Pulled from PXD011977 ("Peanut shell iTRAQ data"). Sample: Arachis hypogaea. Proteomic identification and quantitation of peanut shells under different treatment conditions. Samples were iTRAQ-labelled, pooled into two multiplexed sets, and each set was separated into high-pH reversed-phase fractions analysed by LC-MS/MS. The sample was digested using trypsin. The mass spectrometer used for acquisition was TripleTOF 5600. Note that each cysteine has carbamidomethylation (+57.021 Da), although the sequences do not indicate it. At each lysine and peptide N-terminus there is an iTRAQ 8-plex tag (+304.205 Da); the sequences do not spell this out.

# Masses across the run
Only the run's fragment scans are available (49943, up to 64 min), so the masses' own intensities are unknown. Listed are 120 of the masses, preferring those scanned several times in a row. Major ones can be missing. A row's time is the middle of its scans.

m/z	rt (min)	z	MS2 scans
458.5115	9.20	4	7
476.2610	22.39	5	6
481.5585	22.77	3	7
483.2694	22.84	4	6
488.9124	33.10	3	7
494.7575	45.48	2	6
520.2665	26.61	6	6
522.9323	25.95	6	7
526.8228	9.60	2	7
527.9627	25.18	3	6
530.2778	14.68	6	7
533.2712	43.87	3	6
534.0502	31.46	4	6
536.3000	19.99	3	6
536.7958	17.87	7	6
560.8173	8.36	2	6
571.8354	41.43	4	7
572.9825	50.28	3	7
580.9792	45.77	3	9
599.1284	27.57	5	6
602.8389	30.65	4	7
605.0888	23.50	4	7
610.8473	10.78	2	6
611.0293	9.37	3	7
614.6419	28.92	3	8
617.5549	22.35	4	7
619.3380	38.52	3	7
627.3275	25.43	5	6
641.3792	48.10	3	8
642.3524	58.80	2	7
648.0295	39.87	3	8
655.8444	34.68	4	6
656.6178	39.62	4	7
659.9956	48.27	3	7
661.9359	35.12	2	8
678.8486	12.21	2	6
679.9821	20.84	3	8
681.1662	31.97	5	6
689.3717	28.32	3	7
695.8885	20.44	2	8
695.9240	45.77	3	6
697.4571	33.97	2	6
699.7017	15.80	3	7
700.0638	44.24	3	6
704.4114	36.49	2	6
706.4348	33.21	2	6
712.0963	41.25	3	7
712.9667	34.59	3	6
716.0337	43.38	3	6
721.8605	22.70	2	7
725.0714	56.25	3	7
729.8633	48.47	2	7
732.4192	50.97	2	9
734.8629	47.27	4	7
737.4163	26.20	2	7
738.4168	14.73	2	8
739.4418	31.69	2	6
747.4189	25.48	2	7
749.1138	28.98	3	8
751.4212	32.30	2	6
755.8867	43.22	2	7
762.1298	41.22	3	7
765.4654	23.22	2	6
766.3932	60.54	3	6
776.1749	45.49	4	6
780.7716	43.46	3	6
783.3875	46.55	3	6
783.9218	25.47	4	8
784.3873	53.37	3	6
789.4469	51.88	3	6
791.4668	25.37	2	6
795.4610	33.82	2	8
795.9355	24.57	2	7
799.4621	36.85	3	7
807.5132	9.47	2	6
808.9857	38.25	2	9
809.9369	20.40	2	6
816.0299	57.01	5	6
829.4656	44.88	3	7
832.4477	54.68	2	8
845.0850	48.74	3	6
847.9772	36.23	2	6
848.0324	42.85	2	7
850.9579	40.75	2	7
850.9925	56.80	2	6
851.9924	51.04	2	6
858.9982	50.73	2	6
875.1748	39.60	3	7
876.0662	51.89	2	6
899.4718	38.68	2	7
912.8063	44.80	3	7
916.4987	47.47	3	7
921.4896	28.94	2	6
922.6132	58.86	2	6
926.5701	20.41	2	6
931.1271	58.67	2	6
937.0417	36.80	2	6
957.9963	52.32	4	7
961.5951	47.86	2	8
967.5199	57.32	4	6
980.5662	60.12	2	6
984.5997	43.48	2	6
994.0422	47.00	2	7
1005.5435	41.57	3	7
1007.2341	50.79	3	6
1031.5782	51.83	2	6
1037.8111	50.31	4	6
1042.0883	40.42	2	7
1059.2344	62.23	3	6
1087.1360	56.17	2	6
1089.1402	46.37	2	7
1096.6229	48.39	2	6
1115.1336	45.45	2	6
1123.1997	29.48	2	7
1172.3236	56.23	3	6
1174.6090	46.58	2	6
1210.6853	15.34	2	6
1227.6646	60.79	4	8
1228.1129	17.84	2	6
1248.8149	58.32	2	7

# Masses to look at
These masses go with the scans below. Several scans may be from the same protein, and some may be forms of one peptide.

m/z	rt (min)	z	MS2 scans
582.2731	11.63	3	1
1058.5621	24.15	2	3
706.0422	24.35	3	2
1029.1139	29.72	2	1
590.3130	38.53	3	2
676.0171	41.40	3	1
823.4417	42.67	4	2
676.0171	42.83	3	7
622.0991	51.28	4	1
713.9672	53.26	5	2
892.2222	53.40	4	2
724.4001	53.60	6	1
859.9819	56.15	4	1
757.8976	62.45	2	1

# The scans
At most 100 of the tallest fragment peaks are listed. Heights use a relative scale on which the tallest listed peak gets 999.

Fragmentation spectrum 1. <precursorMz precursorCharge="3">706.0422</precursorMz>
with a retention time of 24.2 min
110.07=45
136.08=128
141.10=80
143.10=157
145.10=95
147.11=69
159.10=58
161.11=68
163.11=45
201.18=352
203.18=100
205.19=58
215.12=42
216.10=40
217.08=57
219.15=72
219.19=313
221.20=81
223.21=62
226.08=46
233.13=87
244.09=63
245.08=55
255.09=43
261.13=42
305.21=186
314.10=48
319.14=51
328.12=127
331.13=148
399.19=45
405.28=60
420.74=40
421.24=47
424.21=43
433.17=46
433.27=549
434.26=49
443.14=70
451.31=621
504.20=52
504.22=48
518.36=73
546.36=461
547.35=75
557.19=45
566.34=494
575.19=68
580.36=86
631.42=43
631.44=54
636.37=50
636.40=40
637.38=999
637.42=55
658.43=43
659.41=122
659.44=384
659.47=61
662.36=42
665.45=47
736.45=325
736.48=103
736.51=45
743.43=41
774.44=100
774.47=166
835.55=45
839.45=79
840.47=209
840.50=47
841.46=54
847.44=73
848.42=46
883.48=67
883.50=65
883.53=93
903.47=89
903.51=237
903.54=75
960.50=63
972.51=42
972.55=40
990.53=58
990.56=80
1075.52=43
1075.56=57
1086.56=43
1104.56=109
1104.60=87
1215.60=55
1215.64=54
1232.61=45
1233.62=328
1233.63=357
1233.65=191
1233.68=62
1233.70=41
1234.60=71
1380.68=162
Matched peaks: 216.10: internal NE-28; 217.08: internal ES; 226.08: internal NE-18; 244.09: internal NE; 331.13: internal ESN; 405.28: a(1); 433.27: b(1); 451.31: y(1); 518.36: a(2); 546.36: b(2); 566.34: y(2); 631.44: a(3); 637.38: y(3); 659.44: b(3); 736.45: y(4); 774.47: b(4); 883.53: y(5); 903.51: b(5); 972.55: b(6)-18; 990.53: b(6); 1086.56: b(7)-18; 1104.60: b(7); 1215.60: b(8)-18; 1233.63: b(8); 1380.68: b(9)
Candidate peptides:
#1 QLLN[Deamidated]ESNEFVADK (99%)
Source protein: Triosephosphate isomerase (Ahy_B08g094191, A0A444Y8D3)

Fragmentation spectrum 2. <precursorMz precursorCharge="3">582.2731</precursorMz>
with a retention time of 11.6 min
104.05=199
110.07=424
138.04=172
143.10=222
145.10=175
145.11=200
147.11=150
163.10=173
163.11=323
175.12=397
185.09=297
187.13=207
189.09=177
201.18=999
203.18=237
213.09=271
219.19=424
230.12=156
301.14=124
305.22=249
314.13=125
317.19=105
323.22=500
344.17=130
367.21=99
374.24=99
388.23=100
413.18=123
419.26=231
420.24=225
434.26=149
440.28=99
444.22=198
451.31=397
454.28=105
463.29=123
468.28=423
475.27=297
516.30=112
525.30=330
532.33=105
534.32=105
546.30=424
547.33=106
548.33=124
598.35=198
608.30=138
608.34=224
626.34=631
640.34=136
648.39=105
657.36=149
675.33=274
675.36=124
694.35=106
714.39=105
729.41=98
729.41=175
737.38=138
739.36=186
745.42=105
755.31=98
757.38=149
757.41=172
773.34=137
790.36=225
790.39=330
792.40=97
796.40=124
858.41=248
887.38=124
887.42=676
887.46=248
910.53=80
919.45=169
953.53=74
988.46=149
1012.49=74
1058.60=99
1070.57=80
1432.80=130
Matched peaks: 104.05: immonium M; 175.12: y(1); 317.19: y(3); 388.23: y(4); 440.28: a(1); 444.22: y(9)(2+); 468.28: b(1); 525.30: b(2); 546.30: y(6); 598.35: a(3); 608.34: b(3)-18; 626.34: b(3); 675.33: y(7); 739.36: b(4)-18; 757.38: b(4); 773.34: y(8)-17; 790.36: y(8); 887.42: y(9); 988.46: y(10)
Candidate peptides:
#1 YGTMTPDEASAAAR (99%)
Source protein: WPP domain-containing protein (Ahy_Scaffold7g108285, A0A444WNW6)

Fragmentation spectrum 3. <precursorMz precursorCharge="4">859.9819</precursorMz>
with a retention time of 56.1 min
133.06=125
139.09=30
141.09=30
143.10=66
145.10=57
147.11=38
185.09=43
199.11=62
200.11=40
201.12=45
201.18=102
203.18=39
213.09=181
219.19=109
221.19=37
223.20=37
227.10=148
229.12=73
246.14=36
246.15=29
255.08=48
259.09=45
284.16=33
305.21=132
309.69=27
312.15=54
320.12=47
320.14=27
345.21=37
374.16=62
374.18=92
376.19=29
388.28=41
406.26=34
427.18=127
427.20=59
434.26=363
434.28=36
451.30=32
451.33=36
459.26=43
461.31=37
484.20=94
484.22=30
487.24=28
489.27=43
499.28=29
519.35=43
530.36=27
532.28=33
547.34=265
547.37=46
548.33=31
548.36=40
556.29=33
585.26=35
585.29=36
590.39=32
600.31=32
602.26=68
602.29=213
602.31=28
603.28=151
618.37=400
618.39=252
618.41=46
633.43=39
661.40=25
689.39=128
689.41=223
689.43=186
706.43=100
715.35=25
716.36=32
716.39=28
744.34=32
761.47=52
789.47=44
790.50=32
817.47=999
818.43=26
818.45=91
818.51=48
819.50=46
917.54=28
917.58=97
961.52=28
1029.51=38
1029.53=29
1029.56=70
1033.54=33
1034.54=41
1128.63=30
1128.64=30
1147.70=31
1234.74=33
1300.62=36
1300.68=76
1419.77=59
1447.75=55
Matched peaks: 133.06: y(1); 229.12: y(2)-17; 246.14: y(2); 305.21: cleaved tag; 312.15: internal PDV; 320.12: internal DGF; 406.26: a(1); 427.18: internal PDVD; 434.26: b(1); 484.20: internal PDVDG; 519.35: a(2); 547.34: b(2); 590.39: a(3); 618.37: b(3); 689.41: b(4); 716.39: y(6)-18; 817.47: b(5); 1029.56: b(7); 1128.63: b(8); 1300.68: b(10); 1447.75: b(11)
Candidate peptides:
#1 ELAAQPDVDGFLVGGASLKPEFIDIIN (90%)
Source protein: Triosephosphate isomerase (Ahy_B08g094191, A0A444Y8D3)

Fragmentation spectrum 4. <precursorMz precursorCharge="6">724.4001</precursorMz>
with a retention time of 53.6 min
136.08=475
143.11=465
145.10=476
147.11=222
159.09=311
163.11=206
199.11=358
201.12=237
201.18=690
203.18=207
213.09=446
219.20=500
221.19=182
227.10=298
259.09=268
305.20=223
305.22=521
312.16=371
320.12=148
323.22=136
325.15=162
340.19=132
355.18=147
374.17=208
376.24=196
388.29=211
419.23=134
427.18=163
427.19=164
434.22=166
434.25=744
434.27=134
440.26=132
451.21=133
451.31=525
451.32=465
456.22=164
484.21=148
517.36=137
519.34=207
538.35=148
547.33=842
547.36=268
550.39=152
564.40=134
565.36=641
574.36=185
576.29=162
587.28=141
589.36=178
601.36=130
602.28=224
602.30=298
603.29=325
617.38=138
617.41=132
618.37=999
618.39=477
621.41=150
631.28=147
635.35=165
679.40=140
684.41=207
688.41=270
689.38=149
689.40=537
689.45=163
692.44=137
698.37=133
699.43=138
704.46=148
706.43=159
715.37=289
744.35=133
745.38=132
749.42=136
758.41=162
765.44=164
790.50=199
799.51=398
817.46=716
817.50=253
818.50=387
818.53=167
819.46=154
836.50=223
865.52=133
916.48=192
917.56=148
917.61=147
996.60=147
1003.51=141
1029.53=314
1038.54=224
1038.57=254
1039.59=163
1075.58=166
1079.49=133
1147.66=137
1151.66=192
Compared with scan 3, this peptide measures about 904.46 Da heavier. Shared peaks include that scan's b(1), b(2), b(3), b(4) and b(5).
Matched peaks: 320.12: internal DGF; 427.18: internal PDVD; 434.25: b(1); 519.34: a(2); 547.33: b(2); 565.36: y(2); 602.28: internal PEFID; 618.37: b(3); 689.40: b(4); 817.46: b(5); 836.50: y(5); 1029.53: b(7)
Candidate peptides:
#1 ELAAQPDVDGFLVGGASLKPEFIDIINSATVKN (90%)
Source protein: Triosephosphate isomerase (Ahy_B08g094191, A0A444Y8D3)

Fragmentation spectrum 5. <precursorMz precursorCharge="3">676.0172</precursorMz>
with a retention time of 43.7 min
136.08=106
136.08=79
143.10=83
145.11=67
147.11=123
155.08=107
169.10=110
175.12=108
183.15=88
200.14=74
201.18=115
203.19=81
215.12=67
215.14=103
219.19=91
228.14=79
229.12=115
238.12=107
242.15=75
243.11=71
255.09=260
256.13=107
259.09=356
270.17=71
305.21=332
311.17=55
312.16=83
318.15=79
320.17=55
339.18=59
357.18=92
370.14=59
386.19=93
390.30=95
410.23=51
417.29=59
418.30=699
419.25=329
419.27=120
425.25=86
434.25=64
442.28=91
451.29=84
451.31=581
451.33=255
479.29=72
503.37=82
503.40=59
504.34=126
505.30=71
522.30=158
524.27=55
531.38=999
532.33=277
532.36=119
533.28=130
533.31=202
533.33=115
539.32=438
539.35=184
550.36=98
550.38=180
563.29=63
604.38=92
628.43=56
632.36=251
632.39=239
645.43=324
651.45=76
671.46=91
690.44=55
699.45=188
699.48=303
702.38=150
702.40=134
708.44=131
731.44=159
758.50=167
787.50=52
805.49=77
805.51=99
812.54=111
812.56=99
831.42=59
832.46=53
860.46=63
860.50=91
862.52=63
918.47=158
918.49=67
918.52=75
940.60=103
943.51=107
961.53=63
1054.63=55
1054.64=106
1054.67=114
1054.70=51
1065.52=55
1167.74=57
Matched peaks: 136.08: immonium Y; 175.12: y(1); 215.12: y(2)-17; 270.17: y(5)(2+); 305.21: cleaved tag; 425.25: y(4)-17; 442.28: y(4); 505.30: a(2); 522.30: y(5)-17; 524.27: y(9)-18(2+); 533.31: b(2); 539.32: y(5); 604.38: a(3); 702.40: y(6); 731.44: b(4); 860.50: b(5); 918.47: y(8); 943.51: b(6)-18; 961.53: b(6); 1065.52: y(9)
Candidate peptides:
#1 PMVVETFSEYPPLGR (99%)
Source protein: Elongation factor 1-alpha (Ahy_A09g041498, A0A445BD10)

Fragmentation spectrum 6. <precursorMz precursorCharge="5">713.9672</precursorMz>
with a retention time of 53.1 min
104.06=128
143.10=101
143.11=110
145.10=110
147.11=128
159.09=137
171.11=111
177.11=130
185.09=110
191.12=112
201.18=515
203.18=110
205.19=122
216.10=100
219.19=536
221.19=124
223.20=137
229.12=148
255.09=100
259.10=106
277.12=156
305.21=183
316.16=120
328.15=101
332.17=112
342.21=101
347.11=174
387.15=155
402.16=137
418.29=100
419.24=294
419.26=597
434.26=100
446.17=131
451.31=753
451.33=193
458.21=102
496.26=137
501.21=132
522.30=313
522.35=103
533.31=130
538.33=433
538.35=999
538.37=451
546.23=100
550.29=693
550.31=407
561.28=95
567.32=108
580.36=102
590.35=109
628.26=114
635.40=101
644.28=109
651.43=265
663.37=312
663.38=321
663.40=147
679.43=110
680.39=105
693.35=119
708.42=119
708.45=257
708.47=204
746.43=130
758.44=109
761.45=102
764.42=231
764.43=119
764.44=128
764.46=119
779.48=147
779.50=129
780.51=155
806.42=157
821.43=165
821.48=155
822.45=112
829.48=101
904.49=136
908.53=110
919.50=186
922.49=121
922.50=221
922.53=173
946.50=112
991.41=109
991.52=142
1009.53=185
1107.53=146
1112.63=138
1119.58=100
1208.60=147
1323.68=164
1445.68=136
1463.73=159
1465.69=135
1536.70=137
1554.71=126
Matched peaks: 104.06: immonium M; 216.10: internal TGG; 305.21: cleaved tag; 402.16: internal SQAD; 419.26: b(1); 451.31: y(1); 522.30: a(2); 538.35: y(2); 550.29: b(2); 651.43: y(3); 663.38: b(3); 708.45: y(4); 746.43: b(4)-18; 764.43: b(4); 779.50: y(5); 904.49: b(6)-18; 908.53: y(6); 922.49: b(6); 991.52: b(7)-18; 1009.53: b(7); 1112.63: y(8); 1119.58: b(8)-18; 1208.60: b(9); 1465.69: b(11)-18; 1536.70: b(12)-18; 1554.71: b(12)
Candidate peptides:
#1 NMITGTSQADCAVLIIDSTTGGFEAGISK (99%)
Source protein: Elongation factor 1-alpha (Ahy_A09g041498, A0A445BD10)

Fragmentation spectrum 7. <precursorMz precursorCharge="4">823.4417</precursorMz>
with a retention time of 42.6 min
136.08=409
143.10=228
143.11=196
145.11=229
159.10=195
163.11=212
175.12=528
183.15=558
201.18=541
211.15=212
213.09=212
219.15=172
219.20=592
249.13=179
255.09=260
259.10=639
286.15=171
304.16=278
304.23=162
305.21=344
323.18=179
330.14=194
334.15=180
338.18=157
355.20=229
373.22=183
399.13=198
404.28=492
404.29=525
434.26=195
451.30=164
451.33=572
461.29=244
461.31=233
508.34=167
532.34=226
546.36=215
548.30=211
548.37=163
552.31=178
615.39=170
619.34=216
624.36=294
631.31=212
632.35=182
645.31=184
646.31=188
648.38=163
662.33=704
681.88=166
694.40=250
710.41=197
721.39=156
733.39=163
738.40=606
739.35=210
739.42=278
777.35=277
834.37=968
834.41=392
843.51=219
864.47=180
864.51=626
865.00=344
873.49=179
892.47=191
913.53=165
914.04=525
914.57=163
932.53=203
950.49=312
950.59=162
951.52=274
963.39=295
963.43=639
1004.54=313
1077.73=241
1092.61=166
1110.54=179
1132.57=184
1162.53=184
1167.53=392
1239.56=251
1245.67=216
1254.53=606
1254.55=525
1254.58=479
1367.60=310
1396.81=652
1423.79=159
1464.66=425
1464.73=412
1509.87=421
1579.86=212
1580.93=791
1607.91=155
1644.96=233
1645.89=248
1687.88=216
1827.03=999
Matched peaks: 136.08: immonium Y; 175.12: y(1); 286.15: y(2)-18; 304.16: y(2); 305.21: cleaved tag; 355.20: internal PISG; 404.28: b(1); 461.29: b(2); 624.36: b(3); 631.31: internal PISGFE; 645.31: y(5)-17; 662.33: y(5); 710.41: a(4); 721.39: b(4)-17; 738.40: b(4); 777.35: y(6); 834.37: y(7); 864.51: b(10)(2+); 914.04: b(11)(2+); 963.43: y(8); 1167.53: y(10); 1254.55: y(11); 1367.60: y(12); 1396.81: b(7); 1464.66: y(13); 1509.87: b(8); 1580.93: b(9); 1827.03: b(11)
Candidate peptides:
#1 VGYNPEKIAFVPISGFEGDNMIER (99%)
Source protein: a variant or close relative of Elongation factor 1-alpha (Ahy_A09g041498, A0A445BD10)

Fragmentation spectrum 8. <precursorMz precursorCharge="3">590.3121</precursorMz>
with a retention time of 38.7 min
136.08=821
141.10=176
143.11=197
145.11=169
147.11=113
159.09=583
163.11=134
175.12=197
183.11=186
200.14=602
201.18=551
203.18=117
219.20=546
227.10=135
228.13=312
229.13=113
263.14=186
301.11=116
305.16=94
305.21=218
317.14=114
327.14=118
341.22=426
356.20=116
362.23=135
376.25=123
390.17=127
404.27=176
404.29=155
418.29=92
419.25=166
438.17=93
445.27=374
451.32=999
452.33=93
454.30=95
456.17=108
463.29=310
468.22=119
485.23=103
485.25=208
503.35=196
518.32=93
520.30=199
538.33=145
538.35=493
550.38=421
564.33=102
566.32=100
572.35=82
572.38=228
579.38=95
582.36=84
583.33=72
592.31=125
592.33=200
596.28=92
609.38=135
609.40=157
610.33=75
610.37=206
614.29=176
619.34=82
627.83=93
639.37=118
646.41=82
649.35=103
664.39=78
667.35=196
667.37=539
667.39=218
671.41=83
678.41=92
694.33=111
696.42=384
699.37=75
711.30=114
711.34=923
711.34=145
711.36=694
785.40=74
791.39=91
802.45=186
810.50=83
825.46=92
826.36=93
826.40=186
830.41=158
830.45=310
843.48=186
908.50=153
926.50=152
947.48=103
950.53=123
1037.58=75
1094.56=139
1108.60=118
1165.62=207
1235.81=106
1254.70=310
Matched peaks: 136.08: immonium Y; 175.12: y(1); 305.16: y(2)-17; 305.21: cleaved tag; 362.23: b(1); 445.27: b(2)-18; 463.29: b(2); 468.22: y(3)-17; 485.25: y(3); 582.36: a(3); 592.33: b(3)-18; 596.28: y(4)-18; 614.29: y(4); 639.37: a(4); 649.35: b(4)-18; 667.37: b(4); 694.33: y(5)-17; 711.34: y(5); 826.36: y(6)
Candidate peptides:
#1 GTFGYLDPEYFR (99%)
Source protein: Protein kinase domain-containing protein (Ahy_B01g052936, A0A445AQQ0)

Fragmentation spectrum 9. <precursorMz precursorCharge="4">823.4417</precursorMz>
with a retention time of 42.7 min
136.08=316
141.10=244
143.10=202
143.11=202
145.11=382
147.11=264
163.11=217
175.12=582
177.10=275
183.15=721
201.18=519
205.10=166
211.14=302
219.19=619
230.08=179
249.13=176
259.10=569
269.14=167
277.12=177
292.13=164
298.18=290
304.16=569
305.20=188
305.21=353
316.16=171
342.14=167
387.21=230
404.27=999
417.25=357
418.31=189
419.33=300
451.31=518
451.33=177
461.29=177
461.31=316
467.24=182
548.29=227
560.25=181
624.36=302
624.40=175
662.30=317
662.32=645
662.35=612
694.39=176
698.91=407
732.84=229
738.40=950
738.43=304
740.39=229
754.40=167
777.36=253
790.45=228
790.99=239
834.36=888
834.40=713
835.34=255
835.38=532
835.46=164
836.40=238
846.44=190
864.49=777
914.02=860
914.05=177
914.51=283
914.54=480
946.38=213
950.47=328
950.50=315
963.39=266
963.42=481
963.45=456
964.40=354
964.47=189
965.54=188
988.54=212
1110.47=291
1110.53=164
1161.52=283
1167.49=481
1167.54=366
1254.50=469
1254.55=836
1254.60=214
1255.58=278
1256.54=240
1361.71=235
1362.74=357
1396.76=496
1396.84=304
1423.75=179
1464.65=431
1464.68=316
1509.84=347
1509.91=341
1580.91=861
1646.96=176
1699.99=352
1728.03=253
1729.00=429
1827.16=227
Same precursor as scan 7 and at about the same time. Shared peaks include scan 7's b(11)(2+), y(1), y(2), y(5), y(6), y(8), y(11) and y(13).
Matched peaks: 136.08: immonium Y; 175.12: y(1); 292.13: internal SGF; 304.16: y(2); 305.21: cleaved tag; 404.27: b(1); 417.25: y(3); 461.31: b(2); 548.29: y(4); 624.36: b(3); 662.32: y(5); 698.91: b(7)(2+); 732.84: y(13)(2+); 738.40: b(4); 777.36: y(6); 835.46: b(5); 864.49: b(10)(2+); 914.02: b(11)(2+); 946.38: y(8)-17; 963.42: y(8); 1110.47: y(9); 1167.49: y(10); 1254.55: y(11); 1464.68: y(13); 1509.91: b(8); 1580.91: b(9)
Candidate peptides:
#1 VGYNPEKIAFVPISGFEGDNMIER (99%)
Source protein: a variant or close relative of Elongation factor 1-alpha (Ahy_A09g041498, A0A445BD10)

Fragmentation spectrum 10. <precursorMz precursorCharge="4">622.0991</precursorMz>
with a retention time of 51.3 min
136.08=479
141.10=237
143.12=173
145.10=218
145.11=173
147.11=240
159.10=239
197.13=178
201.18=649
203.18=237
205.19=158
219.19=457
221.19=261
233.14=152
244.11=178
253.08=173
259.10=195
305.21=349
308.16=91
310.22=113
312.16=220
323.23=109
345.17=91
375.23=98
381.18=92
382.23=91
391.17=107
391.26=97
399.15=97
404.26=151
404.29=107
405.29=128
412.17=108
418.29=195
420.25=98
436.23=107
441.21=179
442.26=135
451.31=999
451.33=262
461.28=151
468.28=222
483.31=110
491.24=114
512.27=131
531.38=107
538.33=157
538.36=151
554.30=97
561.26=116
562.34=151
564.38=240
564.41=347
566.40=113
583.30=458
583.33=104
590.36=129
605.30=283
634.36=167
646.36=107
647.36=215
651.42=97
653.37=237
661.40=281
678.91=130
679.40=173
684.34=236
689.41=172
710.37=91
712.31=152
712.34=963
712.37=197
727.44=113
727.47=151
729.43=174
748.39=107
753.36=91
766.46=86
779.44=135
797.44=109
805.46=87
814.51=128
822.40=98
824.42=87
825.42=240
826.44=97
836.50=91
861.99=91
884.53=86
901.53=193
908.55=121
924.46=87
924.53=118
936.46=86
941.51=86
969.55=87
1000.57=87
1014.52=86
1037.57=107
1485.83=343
Matched peaks: 136.08: immonium Y; 305.21: cleaved tag; 442.26: y(5)-18(2+); 451.31: y(1); 468.28: b(1); 564.41: y(2); 583.30: b(2); 678.91: b(6)(2+); 684.34: a(3); 712.34: b(3); 727.47: y(3); 814.51: y(4); 825.42: b(4); 901.53: y(5); 1000.57: y(12)-18(2+); 1485.83: b(7)
Candidate peptides:
#1 YDEIVKEVSSYLK (99%)
Source protein: Elongation factor 1-alpha (Ahy_A09g041498, A0A445BD10)

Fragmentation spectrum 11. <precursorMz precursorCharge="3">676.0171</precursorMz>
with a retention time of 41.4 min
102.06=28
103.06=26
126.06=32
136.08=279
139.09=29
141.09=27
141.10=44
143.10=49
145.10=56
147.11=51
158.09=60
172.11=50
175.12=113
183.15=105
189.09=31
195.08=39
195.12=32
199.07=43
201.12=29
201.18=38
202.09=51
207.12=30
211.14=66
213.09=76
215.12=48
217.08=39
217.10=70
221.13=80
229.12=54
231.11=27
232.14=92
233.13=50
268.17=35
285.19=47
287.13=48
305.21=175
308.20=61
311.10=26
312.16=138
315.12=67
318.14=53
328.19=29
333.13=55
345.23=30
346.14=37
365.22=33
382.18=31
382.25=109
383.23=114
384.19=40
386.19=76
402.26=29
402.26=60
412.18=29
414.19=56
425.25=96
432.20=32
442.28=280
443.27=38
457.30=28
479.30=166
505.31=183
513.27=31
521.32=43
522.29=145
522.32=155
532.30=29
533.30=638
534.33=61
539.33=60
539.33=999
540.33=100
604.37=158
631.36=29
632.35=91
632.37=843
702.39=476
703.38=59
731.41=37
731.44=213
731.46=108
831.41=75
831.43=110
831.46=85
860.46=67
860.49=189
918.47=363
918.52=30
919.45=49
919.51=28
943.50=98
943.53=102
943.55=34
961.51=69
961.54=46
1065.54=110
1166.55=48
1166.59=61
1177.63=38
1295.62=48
Same precursor as scan 5, but 2 min earlier. Recurring here: that scan's b(5), b(6), y(1), y(4), y(5), y(6), y(8) and y(9).
Matched peaks: 102.06: immonium E; 136.08: immonium Y; 158.09: y(1)-17; 175.12: y(1); 183.15: internal PL-28; 201.12: internal VE-28; 211.14: internal PL; 215.12: y(2)-17; 229.12: internal VE; 232.14: y(2); 268.17: internal PLG; 308.20: internal PPL; 365.22: internal PPLG; 402.26: b(1); 425.25: y(4)-17; 442.28: y(4); 505.31: a(2); 522.29: y(5)-17; 533.30: b(2); 539.33: y(5); 604.37: a(3); 632.37: b(3); 702.39: y(6); 731.44: b(4); 831.43: y(7); 860.49: b(5); 918.47: y(8); 943.53: b(6)-18; 961.54: b(6); 1065.54: y(9); 1166.59: y(10); 1177.63: b(8)-18; 1295.62: y(11)
Candidate peptides:
#1 PMVVETFSEYPPLGR (99%)
Source protein: Elongation factor 1-alpha (Ahy_A09g041498, A0A445BD10)

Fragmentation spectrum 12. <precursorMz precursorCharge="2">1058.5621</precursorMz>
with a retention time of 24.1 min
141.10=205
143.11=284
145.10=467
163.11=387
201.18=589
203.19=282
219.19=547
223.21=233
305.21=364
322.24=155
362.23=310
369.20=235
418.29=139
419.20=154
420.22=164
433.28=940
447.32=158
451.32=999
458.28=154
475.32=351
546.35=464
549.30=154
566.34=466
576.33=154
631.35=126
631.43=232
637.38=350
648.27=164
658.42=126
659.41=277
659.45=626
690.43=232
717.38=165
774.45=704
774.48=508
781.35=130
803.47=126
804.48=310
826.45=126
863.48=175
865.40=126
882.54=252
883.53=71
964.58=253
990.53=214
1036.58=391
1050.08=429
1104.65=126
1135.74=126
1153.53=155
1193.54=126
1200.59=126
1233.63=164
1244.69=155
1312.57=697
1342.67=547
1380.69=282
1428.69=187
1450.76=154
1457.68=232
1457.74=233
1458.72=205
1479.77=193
The same neutral mass as scan 1, at another charge and at about the same time. Shared peaks include scan 1's b(4), b(6), b(8), b(9), y(1), y(2), y(3) and y(5).
Matched peaks: 433.28: b(1); 451.32: y(1); 546.35: b(2); 566.34: y(2); 637.38: y(3); 659.45: b(3); 774.45: b(4); 883.53: y(5); 990.53: b(6); 1050.08: precursor-17(2+); 1233.63: b(8); 1342.67: y(9); 1380.69: b(9); 1457.68: y(10); 1479.77: b(10)
Candidate peptides:
#1 QLLN[Deamidated]ESNEFVADK (99%)
Source protein: Triosephosphate isomerase (Ahy_B08g094191, A0A444Y8D3)

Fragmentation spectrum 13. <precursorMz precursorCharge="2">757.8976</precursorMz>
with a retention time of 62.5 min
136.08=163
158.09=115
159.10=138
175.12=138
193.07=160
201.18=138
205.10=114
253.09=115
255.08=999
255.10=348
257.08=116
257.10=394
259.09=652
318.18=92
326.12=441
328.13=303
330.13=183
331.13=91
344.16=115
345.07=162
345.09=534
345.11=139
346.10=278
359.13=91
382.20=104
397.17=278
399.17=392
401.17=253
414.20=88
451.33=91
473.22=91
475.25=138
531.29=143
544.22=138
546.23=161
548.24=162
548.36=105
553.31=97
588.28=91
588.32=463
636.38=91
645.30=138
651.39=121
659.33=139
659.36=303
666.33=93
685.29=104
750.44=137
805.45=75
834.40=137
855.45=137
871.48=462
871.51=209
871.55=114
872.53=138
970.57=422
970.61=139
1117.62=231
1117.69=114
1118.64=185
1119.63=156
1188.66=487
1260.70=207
Matched peaks: no ion series assigned
Candidate peptides: no reliable match

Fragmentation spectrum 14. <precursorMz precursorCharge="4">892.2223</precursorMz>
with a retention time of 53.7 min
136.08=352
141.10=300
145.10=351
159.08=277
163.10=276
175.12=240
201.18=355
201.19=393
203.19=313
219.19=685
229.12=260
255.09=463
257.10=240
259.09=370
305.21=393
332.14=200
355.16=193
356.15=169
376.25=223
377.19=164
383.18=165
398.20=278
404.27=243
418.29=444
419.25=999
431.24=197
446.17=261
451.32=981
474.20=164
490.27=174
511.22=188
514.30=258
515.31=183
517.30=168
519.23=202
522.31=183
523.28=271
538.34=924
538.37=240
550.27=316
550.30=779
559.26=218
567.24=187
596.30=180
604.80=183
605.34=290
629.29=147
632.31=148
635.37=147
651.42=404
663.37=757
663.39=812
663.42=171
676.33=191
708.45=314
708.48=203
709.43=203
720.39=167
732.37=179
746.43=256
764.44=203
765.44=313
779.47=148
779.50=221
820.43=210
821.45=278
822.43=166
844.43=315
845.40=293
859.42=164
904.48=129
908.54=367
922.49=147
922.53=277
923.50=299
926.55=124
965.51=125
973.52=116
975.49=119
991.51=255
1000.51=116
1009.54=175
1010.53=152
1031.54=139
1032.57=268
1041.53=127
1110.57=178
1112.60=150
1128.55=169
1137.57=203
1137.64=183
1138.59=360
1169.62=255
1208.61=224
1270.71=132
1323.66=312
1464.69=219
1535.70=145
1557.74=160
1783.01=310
The same neutral mass as scan 6, at another charge. The peaks in common include scan 6's b(6), b(7), b(9), y(1), y(3), y(4), y(5) and y(6).
Matched peaks: 419.25: b(1); 446.17: internal DCAV; 451.32: y(1); 550.30: b(2); 651.42: y(3); 663.37: b(3); 708.45: y(4); 746.43: b(4)-18; 764.44: b(4); 779.50: y(5); 821.45: b(5); 904.48: b(6)-18; 908.54: y(6); 922.49: b(6); 991.51: b(7)-18; 1009.54: b(7); 1137.57: b(8); 1169.62: y(9); 1208.61: b(9); 1270.71: y(10); 1323.66: b(10)
Candidate peptides:
#1 NMITGTSQADCAVLIIDSTTGGFEAGISK (99%)
Source protein: Elongation factor 1-alpha (Ahy_A09g041498, A0A445BD10)

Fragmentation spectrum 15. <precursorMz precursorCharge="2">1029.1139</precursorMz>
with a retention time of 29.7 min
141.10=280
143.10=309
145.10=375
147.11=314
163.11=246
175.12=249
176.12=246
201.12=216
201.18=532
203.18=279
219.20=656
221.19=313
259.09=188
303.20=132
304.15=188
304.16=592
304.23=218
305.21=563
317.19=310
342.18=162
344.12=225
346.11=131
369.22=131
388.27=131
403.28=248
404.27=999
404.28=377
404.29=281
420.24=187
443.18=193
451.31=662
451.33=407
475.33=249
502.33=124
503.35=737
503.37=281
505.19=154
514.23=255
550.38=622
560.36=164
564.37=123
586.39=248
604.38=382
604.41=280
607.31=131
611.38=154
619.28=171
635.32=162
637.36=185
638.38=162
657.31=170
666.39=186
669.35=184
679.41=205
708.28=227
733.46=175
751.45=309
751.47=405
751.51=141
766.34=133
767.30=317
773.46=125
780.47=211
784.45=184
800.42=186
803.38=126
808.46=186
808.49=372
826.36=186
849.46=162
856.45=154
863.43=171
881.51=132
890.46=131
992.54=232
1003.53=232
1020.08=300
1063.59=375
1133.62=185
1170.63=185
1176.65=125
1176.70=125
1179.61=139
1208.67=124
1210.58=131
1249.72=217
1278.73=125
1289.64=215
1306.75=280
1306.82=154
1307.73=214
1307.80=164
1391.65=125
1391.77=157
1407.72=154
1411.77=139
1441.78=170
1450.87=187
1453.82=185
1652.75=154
Matched peaks: 305.21: cleaved tag; 404.28: b(1); 451.33: y(1); 503.35: b(2); 550.38: y(2); 586.39: b(3)-18; 604.41: b(3); 733.46: b(4)-18; 751.47: b(4); 780.47: y(4); 808.49: b(5); 1063.59: b(8); 1176.70: b(9); 1249.72: y(9); 1306.75: y(10); 1453.82: y(11)
Candidate peptides:
#1 VVTFGPTGLTTEVK (99%)
Source protein: Elongation factor 1-alpha (Ahy_A09g041498, A0A445BD10)

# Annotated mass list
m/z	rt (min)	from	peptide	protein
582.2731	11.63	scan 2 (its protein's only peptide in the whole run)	YGTMTPDEASAAAR	WPP domain-containing protein (A0A444WNW6) (rests on one peptide)
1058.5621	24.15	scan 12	QLLN[Deamidated]ESNEFVADK	Triosephosphate isomerase (A0A444Y8D3)
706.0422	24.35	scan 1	QLLN[Deamidated]ESNEFVADK	Triosephosphate isomerase (A0A444Y8D3)
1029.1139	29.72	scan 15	VVTFGPTGLTTEVK	Elongation factor 1-alpha (A0A445BD10)
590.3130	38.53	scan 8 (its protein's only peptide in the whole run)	GTFGYLDPEYFR	Protein kinase domain-containing protein (A0A445AQQ0) (rests on one peptide)
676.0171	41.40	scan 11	PMVVETFSEYPPLGR	Elongation factor 1-alpha (A0A445BD10)
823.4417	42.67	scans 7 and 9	VGYNPEKIAFVPISGFEGDNMIER	a variant or close relative of Elongation factor 1-alpha (A0A445BD10)
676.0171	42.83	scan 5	PMVVETFSEYPPLGR	Elongation factor 1-alpha (A0A445BD10)
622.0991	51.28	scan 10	YDEIVKEVSSYLK	Elongation factor 1-alpha (A0A445BD10)
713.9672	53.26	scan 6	NMITGTSQADCAVLIIDSTTGGFEAGISK	Elongation factor 1-alpha (A0A445BD10)
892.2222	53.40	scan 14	NMITGTSQADCAVLIIDSTTGGFEAGISK	Elongation factor 1-alpha (A0A445BD10)
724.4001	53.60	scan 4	ELAAQPDVDGFLVGGASLKPEFIDIINSATVKN	Triosephosphate isomerase (A0A444Y8D3)
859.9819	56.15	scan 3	ELAAQPDVDGFLVGGASLKPEFIDIIN	Triosephosphate isomerase (A0A444Y8D3)
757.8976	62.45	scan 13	no label	-

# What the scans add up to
- Scans 1, 3, 4 and 12: 3 peptides of Triosephosphate isomerase (Ahy_B08g094191, A0A444Y8D3). These scans cover residues 101-113 and 220-252 of its 252 residues.
- Scans 5, 6, 7, 9, 10, 11, 14 and 15: 5 peptides of Elongation factor 1-alpha (Ahy_A09g041498, A0A445BD10) or of its close relatives.